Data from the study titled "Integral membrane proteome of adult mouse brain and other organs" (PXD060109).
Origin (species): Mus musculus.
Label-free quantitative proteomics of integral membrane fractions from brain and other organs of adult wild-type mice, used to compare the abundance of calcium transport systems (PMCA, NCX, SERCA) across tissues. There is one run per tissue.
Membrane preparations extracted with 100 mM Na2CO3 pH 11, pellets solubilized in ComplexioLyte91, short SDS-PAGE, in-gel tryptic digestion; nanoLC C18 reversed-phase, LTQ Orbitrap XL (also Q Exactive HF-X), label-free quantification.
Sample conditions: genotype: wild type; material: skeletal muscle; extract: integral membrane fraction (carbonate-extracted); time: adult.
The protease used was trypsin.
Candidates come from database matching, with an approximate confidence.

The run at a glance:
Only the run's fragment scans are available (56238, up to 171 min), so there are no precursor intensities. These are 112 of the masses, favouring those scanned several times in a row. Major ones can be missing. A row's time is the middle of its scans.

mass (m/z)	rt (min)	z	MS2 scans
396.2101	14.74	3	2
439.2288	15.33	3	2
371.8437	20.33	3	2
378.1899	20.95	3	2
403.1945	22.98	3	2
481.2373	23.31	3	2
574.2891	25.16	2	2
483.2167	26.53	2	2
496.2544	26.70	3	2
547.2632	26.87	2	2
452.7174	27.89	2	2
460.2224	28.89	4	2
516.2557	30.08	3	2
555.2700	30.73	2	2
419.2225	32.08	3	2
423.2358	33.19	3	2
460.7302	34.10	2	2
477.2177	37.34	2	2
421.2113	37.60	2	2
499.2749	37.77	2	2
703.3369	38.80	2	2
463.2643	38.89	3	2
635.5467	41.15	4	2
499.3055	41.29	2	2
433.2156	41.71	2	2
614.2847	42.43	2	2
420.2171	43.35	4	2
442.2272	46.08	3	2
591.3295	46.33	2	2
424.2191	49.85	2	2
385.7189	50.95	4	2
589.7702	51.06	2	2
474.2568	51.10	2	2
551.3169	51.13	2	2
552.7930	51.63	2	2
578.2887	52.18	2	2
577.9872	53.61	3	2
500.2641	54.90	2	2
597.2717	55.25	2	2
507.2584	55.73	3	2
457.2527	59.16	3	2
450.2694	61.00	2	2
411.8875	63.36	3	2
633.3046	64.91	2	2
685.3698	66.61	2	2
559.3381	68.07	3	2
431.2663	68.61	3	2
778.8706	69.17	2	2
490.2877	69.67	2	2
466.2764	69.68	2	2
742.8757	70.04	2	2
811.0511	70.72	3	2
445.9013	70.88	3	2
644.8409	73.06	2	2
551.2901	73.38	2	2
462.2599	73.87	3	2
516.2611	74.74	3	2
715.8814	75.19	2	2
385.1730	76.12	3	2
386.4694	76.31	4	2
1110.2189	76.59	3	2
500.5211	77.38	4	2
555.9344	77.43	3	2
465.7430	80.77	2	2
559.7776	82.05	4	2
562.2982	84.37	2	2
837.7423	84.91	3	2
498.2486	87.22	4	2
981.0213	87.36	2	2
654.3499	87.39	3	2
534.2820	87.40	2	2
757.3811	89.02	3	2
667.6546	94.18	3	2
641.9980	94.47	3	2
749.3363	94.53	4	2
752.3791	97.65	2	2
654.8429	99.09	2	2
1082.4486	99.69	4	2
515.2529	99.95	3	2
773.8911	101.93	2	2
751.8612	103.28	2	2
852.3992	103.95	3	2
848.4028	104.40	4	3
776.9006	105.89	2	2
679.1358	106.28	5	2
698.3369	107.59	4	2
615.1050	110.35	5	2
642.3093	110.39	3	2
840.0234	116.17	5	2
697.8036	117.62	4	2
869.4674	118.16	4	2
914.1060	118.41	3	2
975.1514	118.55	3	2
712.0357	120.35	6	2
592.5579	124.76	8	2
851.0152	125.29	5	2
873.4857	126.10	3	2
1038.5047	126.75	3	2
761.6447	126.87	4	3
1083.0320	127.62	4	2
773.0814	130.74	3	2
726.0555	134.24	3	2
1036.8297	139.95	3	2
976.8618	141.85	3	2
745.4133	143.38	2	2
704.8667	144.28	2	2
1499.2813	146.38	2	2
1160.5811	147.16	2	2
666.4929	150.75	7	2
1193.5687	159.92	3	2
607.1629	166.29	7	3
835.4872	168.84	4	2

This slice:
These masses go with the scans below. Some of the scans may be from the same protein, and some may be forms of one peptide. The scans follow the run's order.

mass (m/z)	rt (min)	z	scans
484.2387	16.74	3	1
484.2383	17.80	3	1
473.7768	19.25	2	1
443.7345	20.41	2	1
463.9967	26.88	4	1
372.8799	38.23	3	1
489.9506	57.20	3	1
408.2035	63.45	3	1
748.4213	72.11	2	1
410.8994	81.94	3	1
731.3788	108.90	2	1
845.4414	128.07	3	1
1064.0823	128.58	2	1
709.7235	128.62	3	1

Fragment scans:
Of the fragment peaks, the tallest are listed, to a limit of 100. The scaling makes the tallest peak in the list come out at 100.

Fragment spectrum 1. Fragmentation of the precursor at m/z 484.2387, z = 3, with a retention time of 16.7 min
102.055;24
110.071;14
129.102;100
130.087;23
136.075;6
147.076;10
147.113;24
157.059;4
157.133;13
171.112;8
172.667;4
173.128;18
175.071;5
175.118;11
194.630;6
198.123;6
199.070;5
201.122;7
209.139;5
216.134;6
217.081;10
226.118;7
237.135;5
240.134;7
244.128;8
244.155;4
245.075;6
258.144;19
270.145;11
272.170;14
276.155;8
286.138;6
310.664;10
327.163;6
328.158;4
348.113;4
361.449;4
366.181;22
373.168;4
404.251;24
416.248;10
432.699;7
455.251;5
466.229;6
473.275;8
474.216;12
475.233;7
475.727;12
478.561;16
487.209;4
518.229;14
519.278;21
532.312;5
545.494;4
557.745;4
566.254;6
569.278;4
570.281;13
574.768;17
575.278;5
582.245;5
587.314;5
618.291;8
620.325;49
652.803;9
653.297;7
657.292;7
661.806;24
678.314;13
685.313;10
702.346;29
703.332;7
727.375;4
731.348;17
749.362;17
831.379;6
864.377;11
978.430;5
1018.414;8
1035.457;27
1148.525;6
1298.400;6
Rank 1: KSSLGNDETDKEK [confident]
From: Protein cordon-bleu (Cobl, Q5NBX1)
Fragment annotation:
102.055 → imm. E
129.102 → y1-H2O
130.087 → y1-NH3
147.076 → SS-CO internal
147.113 → y1
157.059 → SS-H2O internal
171.112 → LG internal
173.128 → SL-CO internal
175.071 → SS internal
198.123 → b2-H2O
199.070 → TD-H2O internal
201.122 → SL internal
216.134 → b2
217.081 → TD internal
244.128 → DK internal
245.075 → DE internal
258.144 → y2-H2O
276.155 → y2
286.138 → b3-NH3
310.664 → y5(2+)
366.181 → y6-H2O(2+)
373.168 → DKE internal
404.251 → y3
416.248 → b4
432.699 → y7(2+)
473.275 → b5
474.216 → ETDK internal
478.561 → precursor-NH3(3+)
518.229 → y9(2+)
519.278 → y4
566.254 → y10-NH3(2+)
570.281 → b6-NH3
574.768 → y10(2+)
587.314 → b6
618.291 → y11(2+)
620.325 → y5
652.803 → b12(2+)
653.297 → y12-NH3(2+)
661.806 → y12(2+)
685.313 → b7-NH3
702.346 → b7
731.348 → y6-H2O
749.362 → y6
831.379 → b8
978.430 → y8
1018.414 → y9-NH3
1035.457 → y9
1148.525 → y10

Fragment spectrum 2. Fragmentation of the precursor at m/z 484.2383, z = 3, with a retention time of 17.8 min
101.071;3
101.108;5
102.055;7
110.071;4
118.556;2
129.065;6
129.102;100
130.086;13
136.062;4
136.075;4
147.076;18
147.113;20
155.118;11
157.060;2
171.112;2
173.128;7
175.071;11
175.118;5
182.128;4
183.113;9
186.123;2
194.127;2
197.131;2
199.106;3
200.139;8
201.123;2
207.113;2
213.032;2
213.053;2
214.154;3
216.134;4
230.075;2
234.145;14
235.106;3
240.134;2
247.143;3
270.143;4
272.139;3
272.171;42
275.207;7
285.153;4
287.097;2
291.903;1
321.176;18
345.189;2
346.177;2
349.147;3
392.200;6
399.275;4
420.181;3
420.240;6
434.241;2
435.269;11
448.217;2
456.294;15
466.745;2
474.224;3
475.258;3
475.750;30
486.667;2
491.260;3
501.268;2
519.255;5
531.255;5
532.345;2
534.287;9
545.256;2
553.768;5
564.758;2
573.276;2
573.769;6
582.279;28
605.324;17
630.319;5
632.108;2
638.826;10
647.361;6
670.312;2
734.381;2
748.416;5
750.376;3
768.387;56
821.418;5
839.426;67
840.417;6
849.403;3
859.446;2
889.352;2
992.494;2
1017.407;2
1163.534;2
Rank 1: SSLGNDETDKEKK [confident]
From: Protein cordon-bleu (Cobl, Q5NBX1)
Fragment annotation:
101.108 → imm. K
102.055 → imm. E
129.102 → y1-H2O
130.086 → y1-NH3
147.076 → a2
147.113 → y1
157.060 → b2-H2O
175.071 → b2
270.143 → b3-H2O
275.207 → y2
285.153 → LGN internal
287.097 → GND internal
501.268 → DKEK internal
532.345 → y4
545.256 → y9-NH3(2+)
553.768 → y9(2+)
573.276 → y10-H2O(2+)
573.769 → y10-NH3(2+)
582.279 → y10(2+)
638.826 → y11(2+)
748.416 → y6
859.446 → y7-H2O
992.494 → y8
Another precursor seems to contribute: KAYANVSSK (2+), giving b2 200.139, y2 234.145, y3 321.176, b4 434.241, y5 534.287, y6 605.324, b7 734.381, y7 768.387, b8 821.418, y8 839.426

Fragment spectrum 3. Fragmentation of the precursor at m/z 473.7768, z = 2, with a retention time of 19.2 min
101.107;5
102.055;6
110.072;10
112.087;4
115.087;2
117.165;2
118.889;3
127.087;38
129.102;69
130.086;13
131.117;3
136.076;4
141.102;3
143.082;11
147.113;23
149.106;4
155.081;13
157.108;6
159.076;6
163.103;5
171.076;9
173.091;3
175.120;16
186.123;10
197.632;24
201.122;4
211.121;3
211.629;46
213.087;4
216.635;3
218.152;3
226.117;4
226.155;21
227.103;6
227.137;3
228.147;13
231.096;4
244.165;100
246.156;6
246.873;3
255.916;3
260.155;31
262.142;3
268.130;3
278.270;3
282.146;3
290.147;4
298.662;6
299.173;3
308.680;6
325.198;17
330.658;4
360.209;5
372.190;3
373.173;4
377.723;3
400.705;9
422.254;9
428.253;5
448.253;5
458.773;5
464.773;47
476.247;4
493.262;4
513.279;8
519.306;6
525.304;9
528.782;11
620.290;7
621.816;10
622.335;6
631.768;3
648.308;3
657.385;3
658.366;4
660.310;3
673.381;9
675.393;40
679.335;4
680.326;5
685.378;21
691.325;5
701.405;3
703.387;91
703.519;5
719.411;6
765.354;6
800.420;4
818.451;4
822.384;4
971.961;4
Rank 1: RAPPPPSPK [confident]
From: Protein cordon-bleu (Cobl, Q5NBX1)
Fragment annotation:
101.107 → imm. K
112.087 → imm. R-NH3
129.102 → y1-H2O
130.086 → y1-NH3
147.113 → y1
211.121 → b2-NH3
211.629 → b4(2+)
226.155 → y2-H2O
227.137 → y2-NH3
228.147 → b2
244.165 → y2
260.155 → b5(2+)
282.146 → PPS internal
308.680 → b6(2+)
325.198 → b3
360.209 → y7(2+)
422.254 → b4
428.253 → y4
464.773 → precursor-H2O(2+)
476.247 → PPPPS internal
519.306 → b5
525.304 → y5
675.393 → a7
685.378 → b7-H2O
701.405 → y7-H2O
703.387 → b7
719.411 → y7
Another precursor seems to contribute: IRDQM(ox)AATEQDK (3+), giving y2 262.142, b4 513.279, y5 620.290, b5 660.310, y6 691.325

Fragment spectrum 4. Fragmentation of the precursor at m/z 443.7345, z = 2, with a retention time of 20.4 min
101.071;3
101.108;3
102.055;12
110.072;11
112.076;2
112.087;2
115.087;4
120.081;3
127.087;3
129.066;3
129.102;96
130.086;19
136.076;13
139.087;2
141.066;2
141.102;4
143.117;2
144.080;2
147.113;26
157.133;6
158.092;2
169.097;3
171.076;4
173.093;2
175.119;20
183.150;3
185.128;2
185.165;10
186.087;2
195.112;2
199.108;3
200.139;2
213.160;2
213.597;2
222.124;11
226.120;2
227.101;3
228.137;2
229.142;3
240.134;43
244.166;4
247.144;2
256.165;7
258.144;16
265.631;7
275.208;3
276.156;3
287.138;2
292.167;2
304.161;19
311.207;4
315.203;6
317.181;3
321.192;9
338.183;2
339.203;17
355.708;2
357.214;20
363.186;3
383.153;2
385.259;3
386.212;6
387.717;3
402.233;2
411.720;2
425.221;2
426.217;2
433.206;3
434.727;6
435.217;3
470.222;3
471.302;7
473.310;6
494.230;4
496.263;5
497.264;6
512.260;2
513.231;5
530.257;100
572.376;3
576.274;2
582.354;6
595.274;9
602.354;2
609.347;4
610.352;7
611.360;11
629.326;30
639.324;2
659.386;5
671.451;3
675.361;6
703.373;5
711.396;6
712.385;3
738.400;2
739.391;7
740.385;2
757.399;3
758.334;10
Rank 1: EKVPEER [confident]
From: Protein cordon-bleu (Cobl, Q5NBX1)
Fragment annotation:
101.108 → imm. K
102.055 → a1
112.087 → imm. R-NH3
158.092 → y1-NH3
175.119 → y1
240.134 → b2-H2O
258.144 → b2
265.631 → y4(2+)
287.138 → y2-NH3
304.161 → y2
339.203 → b3-H2O
357.214 → b3
433.206 → y3
434.727 → precursor-H2O(2+)
513.231 → y4-NH3
530.257 → y4
629.326 → y5

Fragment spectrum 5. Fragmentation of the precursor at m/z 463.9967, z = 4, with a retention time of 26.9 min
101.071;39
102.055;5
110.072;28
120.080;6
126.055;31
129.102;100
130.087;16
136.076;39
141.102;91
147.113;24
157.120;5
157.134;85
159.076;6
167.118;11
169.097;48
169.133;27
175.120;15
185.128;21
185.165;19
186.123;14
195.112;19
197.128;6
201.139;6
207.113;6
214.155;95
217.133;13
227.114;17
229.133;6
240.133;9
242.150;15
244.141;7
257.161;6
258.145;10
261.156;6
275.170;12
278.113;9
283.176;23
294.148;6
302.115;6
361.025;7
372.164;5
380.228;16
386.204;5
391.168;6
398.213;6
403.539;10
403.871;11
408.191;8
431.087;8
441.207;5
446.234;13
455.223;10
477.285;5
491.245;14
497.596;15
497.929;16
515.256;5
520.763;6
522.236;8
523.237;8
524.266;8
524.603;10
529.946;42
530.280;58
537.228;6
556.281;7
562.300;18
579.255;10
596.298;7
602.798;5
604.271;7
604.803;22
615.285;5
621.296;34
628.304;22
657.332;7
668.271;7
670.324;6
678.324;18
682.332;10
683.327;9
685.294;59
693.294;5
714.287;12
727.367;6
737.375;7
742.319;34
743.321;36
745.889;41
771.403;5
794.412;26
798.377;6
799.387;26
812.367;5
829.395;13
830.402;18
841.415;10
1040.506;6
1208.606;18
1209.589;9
Rank 1: APPPPGKPAAQNVHSEQK [confident]
From: Protein cordon-bleu (Cobl, Q5NBX1)
Fragment annotation:
101.071 → imm. Q
102.055 → imm. E
110.072 → imm. H
129.102 → y1-H2O
130.087 → y1-NH3
141.102 → a2
147.113 → y1
169.097 → b2
240.133 → PAA internal
257.161 → y2-H2O
258.145 → y2-NH3
275.170 → y2
283.176 → PGK internal
380.228 → PPGK internal
386.204 → y3-H2O
403.539 → y11(3+)
403.871 → y11(3+) isotope
446.234 → y12(3+)
477.285 → PPPGK internal
491.245 → y4
497.596 → y14(3+)
497.929 → y14(3+) isotope
520.763 → y9(2+)
529.946 → y15(3+)
530.280 → y15(3+) isotope
556.281 → y10(2+)
562.300 → y16(3+)
596.298 → y11-NH3(2+)
604.803 → y11(2+)
628.304 → y5
727.367 → y6
737.375 → y14-NH3(2+)
745.889 → y14(2+)
794.412 → y15(2+)
841.415 → y7
1040.506 → y9
1208.606 → y11

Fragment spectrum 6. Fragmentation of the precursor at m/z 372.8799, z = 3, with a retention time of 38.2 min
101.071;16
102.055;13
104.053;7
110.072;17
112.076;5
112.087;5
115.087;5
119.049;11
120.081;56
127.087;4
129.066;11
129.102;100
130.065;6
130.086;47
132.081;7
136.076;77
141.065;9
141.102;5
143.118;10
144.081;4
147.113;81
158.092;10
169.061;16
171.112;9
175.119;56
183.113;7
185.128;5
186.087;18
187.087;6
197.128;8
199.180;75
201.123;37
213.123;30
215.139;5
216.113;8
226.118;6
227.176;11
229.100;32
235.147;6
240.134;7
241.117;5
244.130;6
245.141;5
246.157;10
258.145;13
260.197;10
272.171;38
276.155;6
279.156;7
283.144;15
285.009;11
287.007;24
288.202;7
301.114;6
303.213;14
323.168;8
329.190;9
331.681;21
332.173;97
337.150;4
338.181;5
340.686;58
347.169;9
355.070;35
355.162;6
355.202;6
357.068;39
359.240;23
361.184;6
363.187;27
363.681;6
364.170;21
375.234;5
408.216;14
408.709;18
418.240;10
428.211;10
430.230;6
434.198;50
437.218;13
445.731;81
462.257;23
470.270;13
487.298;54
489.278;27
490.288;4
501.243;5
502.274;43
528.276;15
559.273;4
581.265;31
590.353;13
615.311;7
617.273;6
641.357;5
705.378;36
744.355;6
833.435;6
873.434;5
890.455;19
Rank 1: LLGQDKVSEK [confident]
From: Protein cordon-bleu (Cobl, Q5NBX1)
Fragment annotation:
101.071 → imm. Q
102.055 → imm. E
129.102 → y1-H2O
130.086 → y1-NH3
147.113 → y1
199.180 → a2
227.176 → b2
258.145 → y2-H2O
276.155 → y2
301.114 → GQD internal
363.187 → y3
408.216 → y7-H2O(2+)
408.709 → y7-NH3(2+)
430.230 → DKVS internal
437.218 → y8-NH3(2+)
445.731 → y8(2+)
462.257 → y4
502.274 → y9(2+)
590.353 → y5
705.378 → y6
833.435 → y7
873.434 → y8-NH3
890.455 → y8

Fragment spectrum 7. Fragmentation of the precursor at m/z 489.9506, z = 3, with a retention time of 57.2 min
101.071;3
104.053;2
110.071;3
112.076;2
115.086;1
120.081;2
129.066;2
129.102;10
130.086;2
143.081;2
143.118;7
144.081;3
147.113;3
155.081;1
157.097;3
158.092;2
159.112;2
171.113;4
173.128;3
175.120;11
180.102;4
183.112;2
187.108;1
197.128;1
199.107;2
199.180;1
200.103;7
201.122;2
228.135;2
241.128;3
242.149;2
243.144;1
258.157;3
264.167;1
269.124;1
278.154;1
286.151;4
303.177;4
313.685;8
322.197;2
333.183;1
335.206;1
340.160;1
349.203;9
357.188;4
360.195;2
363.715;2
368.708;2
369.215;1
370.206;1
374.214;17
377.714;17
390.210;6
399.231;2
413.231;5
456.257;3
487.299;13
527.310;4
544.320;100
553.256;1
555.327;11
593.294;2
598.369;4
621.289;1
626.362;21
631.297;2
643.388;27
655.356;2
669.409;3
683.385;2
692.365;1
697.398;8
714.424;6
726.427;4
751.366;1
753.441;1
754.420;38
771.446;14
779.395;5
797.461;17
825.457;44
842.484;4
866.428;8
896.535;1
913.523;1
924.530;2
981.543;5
Rank 1: TRPTVAAGAVGLAQR [confident]
From: Medium-chain specific acyl-CoA dehydrogenase, mitochondrial (Acadm, P45952)
Fragment annotation:
101.071 → imm. Q
115.086 → AA-CO internal
129.066 → AG internal
129.102 → VG-CO internal
143.081 → AA internal
143.118 → VA-CO internal
157.097 → VG internal
158.092 → y1-NH3
171.113 → VA internal
175.120 → y1
199.107 → PT internal
200.103 → AQ internal
228.135 → GAV internal
241.128 → b2-NH3
242.149 → VAA internal
258.157 → b2
286.151 → y2-NH3
303.177 → y2
313.685 → b6(2+)
322.197 → y6(2+)
349.203 → b7(2+)
357.188 → y3-NH3
368.708 → b8-H2O(2+)
369.215 → PTVA internal
370.206 → GLAQ internal
374.214 → y3
377.714 → b8(2+)
413.231 → b9(2+)
456.257 → b4
487.299 → y4
544.320 → y5
555.327 → b5
598.369 → a6
626.362 → b6
643.388 → y6
669.409 → a7
697.398 → b7
714.424 → y7
726.427 → a8
754.420 → b8
771.446 → y8
797.461 → a9
825.457 → b9
842.484 → y9
896.535 → a10
913.523 → y10
924.530 → b10
981.543 → b11
Another precursor seems to contribute: ISSVSEVMK (2+), giving y1 147.113, b2 201.122, y2 278.154, y5 593.294, y6 692.365, y7 779.395, y8 866.428

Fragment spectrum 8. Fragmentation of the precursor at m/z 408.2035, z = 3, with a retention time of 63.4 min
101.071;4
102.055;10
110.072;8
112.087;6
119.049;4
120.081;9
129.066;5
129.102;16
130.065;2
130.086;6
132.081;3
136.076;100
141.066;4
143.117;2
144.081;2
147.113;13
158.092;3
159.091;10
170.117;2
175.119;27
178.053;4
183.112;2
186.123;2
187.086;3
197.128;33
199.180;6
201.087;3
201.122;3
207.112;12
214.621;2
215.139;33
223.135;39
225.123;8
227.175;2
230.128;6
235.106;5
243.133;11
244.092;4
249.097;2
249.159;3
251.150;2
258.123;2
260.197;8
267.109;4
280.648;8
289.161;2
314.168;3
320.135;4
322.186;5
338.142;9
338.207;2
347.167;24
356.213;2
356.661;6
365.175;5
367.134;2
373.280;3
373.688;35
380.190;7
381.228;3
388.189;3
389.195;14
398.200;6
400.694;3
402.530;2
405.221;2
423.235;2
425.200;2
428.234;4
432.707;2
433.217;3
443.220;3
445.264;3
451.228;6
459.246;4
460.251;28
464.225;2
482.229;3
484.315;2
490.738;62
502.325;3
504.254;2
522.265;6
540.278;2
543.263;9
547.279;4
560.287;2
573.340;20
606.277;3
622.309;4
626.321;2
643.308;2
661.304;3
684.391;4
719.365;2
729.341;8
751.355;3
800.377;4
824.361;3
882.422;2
Rank 1: ELYAWDNRR [confident]
From: Protein cordon-bleu (Cobl, Q5NBX1)
Fragment annotation:
102.055 → a1
112.087 → imm. R-NH3
136.076 → imm. Y
158.092 → y1-NH3
159.091 → imm. W
175.119 → y1
207.112 → YA-CO internal
214.621 → y3-NH3(2+)
215.139 → a2
223.135 → y3(2+)
225.123 → b2-H2O
230.128 → AW-CO internal
235.106 → YA internal
243.133 → b2
258.123 → AW internal
280.648 → y4(2+)
365.175 → y5-NH3(2+)
373.688 → y5(2+)
388.189 → b3-H2O
400.694 → y6-NH3(2+)
402.530 → precursor-NH3(3+)
428.234 → y3-NH3
445.264 → y3
482.229 → y7-NH3(2+)
490.738 → y7(2+)
543.263 → y4-NH3
547.279 → y8(2+)
560.287 → y4
729.341 → y5-NH3
800.377 → y6-NH3
Another precursor seems to contribute: VDQYLYHMR (3+), giving y3 443.220, y4 606.277, y5 719.365, y6 882.422

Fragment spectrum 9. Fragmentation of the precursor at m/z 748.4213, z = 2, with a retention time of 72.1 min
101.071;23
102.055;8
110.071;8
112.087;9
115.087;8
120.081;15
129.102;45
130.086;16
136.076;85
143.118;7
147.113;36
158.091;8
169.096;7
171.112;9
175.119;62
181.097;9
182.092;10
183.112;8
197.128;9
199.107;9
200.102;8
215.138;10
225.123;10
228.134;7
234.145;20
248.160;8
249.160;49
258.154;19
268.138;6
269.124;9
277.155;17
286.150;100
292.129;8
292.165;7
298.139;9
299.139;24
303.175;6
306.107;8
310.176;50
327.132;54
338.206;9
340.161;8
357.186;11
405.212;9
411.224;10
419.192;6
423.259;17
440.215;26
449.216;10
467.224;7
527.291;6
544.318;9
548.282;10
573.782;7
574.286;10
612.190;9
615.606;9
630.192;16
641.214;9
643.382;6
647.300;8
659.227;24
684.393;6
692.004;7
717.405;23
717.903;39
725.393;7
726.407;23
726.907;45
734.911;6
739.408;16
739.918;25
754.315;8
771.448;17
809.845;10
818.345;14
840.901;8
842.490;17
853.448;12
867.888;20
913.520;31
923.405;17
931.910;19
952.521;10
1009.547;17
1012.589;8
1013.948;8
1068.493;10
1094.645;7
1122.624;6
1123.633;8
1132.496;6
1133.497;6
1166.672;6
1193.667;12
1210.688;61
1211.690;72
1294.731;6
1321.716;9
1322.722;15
Compared with scan 7, this peptide measures about 28.00 Da heavier. Shared peaks include that scan's y1, y2, y5, y6, y8, y9 and y10. Moved by the same mass: scan 7's b2 to 286.150, b7 to 725.393, b9 to 853.448, b10 to 952.521, b11 to 1009.547.
Rank 1: (fo)-TRPTVAAGAVGLAQR [possible] or T(fo)RPTVAAGAVGLAQR [unlikely]
From: Medium-chain specific acyl-CoA dehydrogenase, mitochondrial (Acadm, P45952), if the peptide is right
Fragment annotation for the leading candidate:
101.071 → imm. Q
102.055 → a1
112.087 → imm. R-NH3
158.091 → y1-NH3
175.119 → y1
200.102 → AAG internal
228.134 → GAV internal
258.154 → a2
268.138 → b2-H2O
269.124 → b2-NH3
286.150 → b2
303.175 → y2
357.186 → y3-NH3
467.224 → b4-NH3
527.291 → y5-NH3
544.318 → y5
643.382 → y6
725.393 → b7
739.408 → precursor-H2O(2+)
739.918 → precursor-NH3(2+)
771.448 → y8
842.490 → y9
853.448 → b9
913.520 → y10
952.521 → b10
1009.547 → b11
1012.589 → y11
1122.624 → b12
1123.633 → b12 isotope
1193.667 → b13
1210.688 → y13
1211.690 → y13 isotope
1321.716 → b14

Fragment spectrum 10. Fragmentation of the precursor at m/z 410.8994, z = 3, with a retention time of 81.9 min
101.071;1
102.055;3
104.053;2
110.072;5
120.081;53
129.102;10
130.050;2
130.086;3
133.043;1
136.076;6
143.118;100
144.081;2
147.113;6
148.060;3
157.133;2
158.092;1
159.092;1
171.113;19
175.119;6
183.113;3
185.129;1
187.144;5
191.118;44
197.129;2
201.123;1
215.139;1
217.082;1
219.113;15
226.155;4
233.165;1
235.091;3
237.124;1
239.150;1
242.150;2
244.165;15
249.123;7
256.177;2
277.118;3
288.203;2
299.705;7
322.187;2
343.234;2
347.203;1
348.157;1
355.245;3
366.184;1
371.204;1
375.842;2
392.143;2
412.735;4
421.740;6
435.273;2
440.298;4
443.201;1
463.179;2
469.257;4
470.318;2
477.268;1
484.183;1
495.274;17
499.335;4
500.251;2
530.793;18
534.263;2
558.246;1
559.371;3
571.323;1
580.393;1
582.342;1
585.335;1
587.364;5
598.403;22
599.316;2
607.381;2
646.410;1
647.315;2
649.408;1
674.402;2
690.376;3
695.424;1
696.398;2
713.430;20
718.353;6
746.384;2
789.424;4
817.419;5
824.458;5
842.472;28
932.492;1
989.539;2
Rank 1: GIAFEDVRVPK [confident]
From: Medium-chain specific acyl-CoA dehydrogenase, mitochondrial (Acadm, P45952)
Fragment annotation:
102.055 → imm. E
120.081 → imm. F
129.102 → y1-H2O
130.086 → y1-NH3
143.118 → a2
147.113 → y1
157.133 → IA-CO internal
171.113 → b2
185.129 → IA internal
191.118 → AF-CO internal
197.129 → VP internal
219.113 → AF internal
226.155 → y2-H2O
242.150 → b3
244.165 → y2
249.123 → FE-CO internal
256.177 → VR internal
277.118 → FE internal
299.705 → y5(2+)
343.234 → y3
348.157 → AFE internal
355.245 → VRV internal
371.204 → b4-H2O
392.143 → FED internal
412.735 → y7-H2O(2+)
421.740 → y7(2+)
463.179 → AFED internal
495.274 → y8(2+)
499.335 → y4
500.251 → b5-H2O
530.793 → y9(2+)
598.403 → y5
695.424 → y6-H2O
696.398 → y6-NH3
713.430 → y6
824.458 → y7-H2O
842.472 → y7
989.539 → y8

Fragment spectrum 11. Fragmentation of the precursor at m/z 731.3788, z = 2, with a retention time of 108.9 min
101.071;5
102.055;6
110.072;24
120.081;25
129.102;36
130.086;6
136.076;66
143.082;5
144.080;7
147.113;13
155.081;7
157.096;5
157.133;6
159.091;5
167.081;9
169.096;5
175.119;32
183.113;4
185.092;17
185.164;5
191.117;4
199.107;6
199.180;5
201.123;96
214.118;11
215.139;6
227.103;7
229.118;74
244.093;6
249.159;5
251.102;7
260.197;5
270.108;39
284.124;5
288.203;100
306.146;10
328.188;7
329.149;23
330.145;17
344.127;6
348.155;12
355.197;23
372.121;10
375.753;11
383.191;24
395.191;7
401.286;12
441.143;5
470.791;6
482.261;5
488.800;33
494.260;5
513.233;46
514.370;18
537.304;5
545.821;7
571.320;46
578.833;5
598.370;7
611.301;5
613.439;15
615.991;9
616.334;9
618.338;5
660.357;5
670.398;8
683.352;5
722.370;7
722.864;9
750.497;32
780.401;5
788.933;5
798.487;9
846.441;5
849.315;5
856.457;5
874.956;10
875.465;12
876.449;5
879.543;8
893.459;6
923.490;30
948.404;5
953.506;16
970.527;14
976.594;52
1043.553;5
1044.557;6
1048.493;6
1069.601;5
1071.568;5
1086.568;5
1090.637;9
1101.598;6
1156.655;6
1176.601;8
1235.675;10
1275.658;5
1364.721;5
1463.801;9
Rank 1: C(pyrocam)EVNPEHVILLR [likely]
From: Protein cordon-bleu (Cobl, Q5NBX1), if the peptide is right
Fragment annotation:
102.055 → imm. E
110.072 → imm. H
175.119 → y1
288.203 → y2
344.127 → a3
372.121 → b3
375.753 → y6(2+)
401.286 → y3
488.800 → y8(2+)
514.370 → y4
537.304 → y9-NH3(2+)
545.821 → y9(2+)
613.439 → y5
722.370 → precursor-H2O(2+)
722.864 → precursor-NH3(2+)
750.497 → y6
849.315 → b7
879.543 → y7
976.594 → y8
1090.637 → y9

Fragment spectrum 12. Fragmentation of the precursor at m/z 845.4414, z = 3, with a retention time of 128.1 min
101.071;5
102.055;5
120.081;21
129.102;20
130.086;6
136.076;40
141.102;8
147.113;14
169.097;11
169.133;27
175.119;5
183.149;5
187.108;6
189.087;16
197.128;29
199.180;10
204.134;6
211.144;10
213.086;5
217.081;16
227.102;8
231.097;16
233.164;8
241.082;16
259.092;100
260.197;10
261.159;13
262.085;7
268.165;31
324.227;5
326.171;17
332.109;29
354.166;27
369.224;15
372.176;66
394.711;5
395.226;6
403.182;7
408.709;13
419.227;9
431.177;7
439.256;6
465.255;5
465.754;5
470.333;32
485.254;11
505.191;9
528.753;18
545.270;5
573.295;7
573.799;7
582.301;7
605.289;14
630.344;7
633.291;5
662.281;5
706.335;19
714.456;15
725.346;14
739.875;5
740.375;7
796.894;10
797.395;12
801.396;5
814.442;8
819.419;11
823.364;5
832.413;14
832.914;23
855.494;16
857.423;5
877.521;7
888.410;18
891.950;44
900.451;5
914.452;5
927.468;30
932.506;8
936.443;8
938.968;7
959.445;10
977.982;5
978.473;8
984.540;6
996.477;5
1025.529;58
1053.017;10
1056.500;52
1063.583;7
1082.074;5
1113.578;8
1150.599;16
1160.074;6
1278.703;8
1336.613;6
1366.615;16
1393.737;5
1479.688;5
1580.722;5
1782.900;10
Rank 1: EEIIPVAPEYDKSGEYPFPLIK [confident]
From: Medium-chain specific acyl-CoA dehydrogenase, mitochondrial (Acadm, P45952)
Fragment annotation:
102.055 → a1
120.081 → imm. F
129.102 → y1-H2O
130.086 → y1-NH3
136.076 → imm. Y
141.102 → AP-CO internal
147.113 → y1
169.097 → AP internal
169.133 → PV-CO internal
183.149 → IP-CO internal
197.128 → PV internal
211.144 → IP internal
227.102 → PE internal
231.097 → a2
241.082 → b2-H2O
259.092 → b2
260.197 → y2
268.165 → PVA internal
324.227 → IIP internal
354.166 → b3-H2O
372.176 → b3
439.256 → y7(2+)
470.333 → y4
485.254 → b4
505.191 → PEYD internal
633.291 → PEYDK internal
714.456 → y6
877.521 → y7
891.950 → y15(2+)
927.468 → y16(2+)
1025.529 → y18(2+)
1063.583 → y9
1082.074 → y19(2+)
1278.703 → y11
1393.737 → y12
1782.900 → y15

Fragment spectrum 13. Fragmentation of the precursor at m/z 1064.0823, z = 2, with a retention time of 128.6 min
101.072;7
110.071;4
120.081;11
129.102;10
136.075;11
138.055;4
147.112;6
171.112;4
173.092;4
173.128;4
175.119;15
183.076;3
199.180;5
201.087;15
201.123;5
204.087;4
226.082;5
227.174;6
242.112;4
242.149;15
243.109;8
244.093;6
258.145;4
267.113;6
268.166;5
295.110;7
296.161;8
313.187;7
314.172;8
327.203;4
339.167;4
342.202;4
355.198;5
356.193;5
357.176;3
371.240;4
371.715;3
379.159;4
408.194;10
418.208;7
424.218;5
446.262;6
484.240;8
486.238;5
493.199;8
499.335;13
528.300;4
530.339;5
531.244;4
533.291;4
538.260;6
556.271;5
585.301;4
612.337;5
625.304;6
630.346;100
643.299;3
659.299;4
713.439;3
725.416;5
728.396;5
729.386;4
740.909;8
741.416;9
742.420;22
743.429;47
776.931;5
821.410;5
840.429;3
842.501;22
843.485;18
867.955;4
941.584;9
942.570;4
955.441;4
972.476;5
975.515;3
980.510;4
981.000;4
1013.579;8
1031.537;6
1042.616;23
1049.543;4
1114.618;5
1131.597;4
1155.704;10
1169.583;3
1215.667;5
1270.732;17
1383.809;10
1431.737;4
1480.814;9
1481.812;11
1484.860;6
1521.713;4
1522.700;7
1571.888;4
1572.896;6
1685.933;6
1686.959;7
Rank 1: EALQNSTLDITVVLPSGLEK [confident]
From: Protein cordon-bleu (Cobl, Q5NBX1)
Fragment annotation:
101.072 → imm. Q
129.102 → y1-H2O
147.112 → y1
171.112 → GL internal
173.092 → a2
173.128 → TV-CO internal
183.076 → b2-H2O
201.087 → b2
201.123 → TV internal
242.112 → PSG internal
242.149 → LQ internal
243.109 → QN internal
258.145 → y2-H2O
296.161 → b3-H2O
313.187 → ALQ internal
314.172 → b3
342.202 → LDI internal
355.198 → LPSG internal
356.193 → LQN internal
424.218 → b4-H2O
446.262 → y4
484.240 → PSGLE internal
533.291 → y5
538.260 → b5-H2O
556.271 → b5
612.337 → y6-H2O
625.304 → b6-H2O
630.346 → y6
643.299 → b6
725.416 → y7-H2O
743.429 → y7
842.501 → y8
955.441 → b9-NH3
972.476 → b9
1042.616 → y10
1155.704 → y11
1169.583 → b11-NH3
1270.732 → y12
1383.809 → y13
1484.860 → y14
1571.888 → y15
1572.896 → y15 isotope
1685.933 → y16

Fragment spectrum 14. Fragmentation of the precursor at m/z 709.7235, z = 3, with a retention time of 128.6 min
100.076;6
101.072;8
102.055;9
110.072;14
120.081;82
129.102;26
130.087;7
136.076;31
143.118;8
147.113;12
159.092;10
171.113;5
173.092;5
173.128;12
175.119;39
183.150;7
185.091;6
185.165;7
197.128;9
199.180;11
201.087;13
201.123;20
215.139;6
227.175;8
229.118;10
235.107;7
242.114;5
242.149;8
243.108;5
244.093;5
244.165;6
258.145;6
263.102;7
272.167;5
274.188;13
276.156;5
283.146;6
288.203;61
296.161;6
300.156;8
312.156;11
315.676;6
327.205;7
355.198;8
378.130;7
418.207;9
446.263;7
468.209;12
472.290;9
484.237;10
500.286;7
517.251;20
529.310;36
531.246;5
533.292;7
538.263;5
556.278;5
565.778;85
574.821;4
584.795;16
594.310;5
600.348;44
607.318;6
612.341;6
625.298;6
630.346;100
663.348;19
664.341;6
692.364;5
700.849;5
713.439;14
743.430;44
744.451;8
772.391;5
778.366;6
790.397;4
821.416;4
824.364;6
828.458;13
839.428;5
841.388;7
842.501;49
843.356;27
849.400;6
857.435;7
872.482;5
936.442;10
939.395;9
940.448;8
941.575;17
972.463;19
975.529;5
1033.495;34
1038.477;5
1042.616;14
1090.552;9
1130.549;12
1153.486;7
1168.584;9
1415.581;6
Same neutral mass as scan 13, at another charge and at about the same time. Shared peaks include that scan's b9, y1, y4, y5, y6, y7, y8 and y10.
Rank 1: EALQNSTLDITVVLPSGLEK [confident]
From: Protein cordon-bleu (Cobl, Q5NBX1)
Fragment annotation:
101.072 → imm. Q
102.055 → a1
129.102 → y1-H2O
130.087 → y1-NH3
147.113 → y1
173.092 → a2
201.087 → b2
242.114 → PSG internal
258.145 → y2-H2O
276.156 → y2
296.161 → b3-H2O
300.156 → GLE internal
315.676 → y6(2+)
355.198 → LPSG internal
446.263 → y4
484.237 → PSGLE internal
533.292 → y5
538.263 → b5-H2O
556.278 → b5
612.341 → y6-H2O
625.298 → b6-H2O
630.346 → y6
743.430 → y7
839.428 → b8-H2O
842.501 → y8
857.435 → b8
941.575 → y9
972.463 → b9
1042.616 → y10
1168.584 → b11-H2O
Another precursor seems to contribute: EHINLGC(cam)DVDFDIAGPSIR (3+), giving y1 175.119, y2 288.203, y4 472.290, y5 529.310, y6 600.348, b5 607.318, b6 664.341, y8 828.458, b8 939.395, y9 975.529, y10 1090.552

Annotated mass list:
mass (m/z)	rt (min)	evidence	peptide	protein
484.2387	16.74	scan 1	KSSLGNDETDKEK	Cobl
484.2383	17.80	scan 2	SSLGNDETDKEKK	Cobl
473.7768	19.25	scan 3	RAPPPPSPK	Cobl
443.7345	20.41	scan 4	EKVPEER	Cobl
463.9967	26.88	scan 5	APPPPGKPAAQNVHSEQK	Cobl
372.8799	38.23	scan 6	LLGQDKVSEK	Cobl
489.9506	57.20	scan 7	TRPTVAAGAVGLAQR	Acadm
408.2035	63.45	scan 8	ELYAWDNRR	Cobl
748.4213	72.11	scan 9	(fo)-TRPTVAAGAVGLAQR (uncertain)	Acadm, if the peptide is right
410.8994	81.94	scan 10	GIAFEDVRVPK	Acadm
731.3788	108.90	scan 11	C(pyrocam)EVNPEHVILLR (uncertain)	Cobl, if the peptide is right
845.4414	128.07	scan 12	EEIIPVAPEYDKSGEYPFPLIK	Acadm
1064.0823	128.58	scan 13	EALQNSTLDITVVLPSGLEK	Cobl
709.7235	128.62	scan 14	EALQNSTLDITVVLPSGLEK	Cobl

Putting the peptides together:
- Scans 1, 2, 3, 4, 5, 6, 8, 13 and 14: 8 peptides of Protein cordon-bleu (Cobl, Q5NBX1). These scans cover residues 21-38, 56-75, 136-142, 220-228, 233-246 and 326-344 of its 1337 residues. Scan 11 may belong here too.
- Scans 7, 10 and 12: 3 peptides of Medium-chain specific acyl-CoA dehydrogenase, mitochondrial (Acadm, P45952). These scans cover residues 58-79, 249-259 and 280-294 of its 421 residues. Scan 9 may belong here too.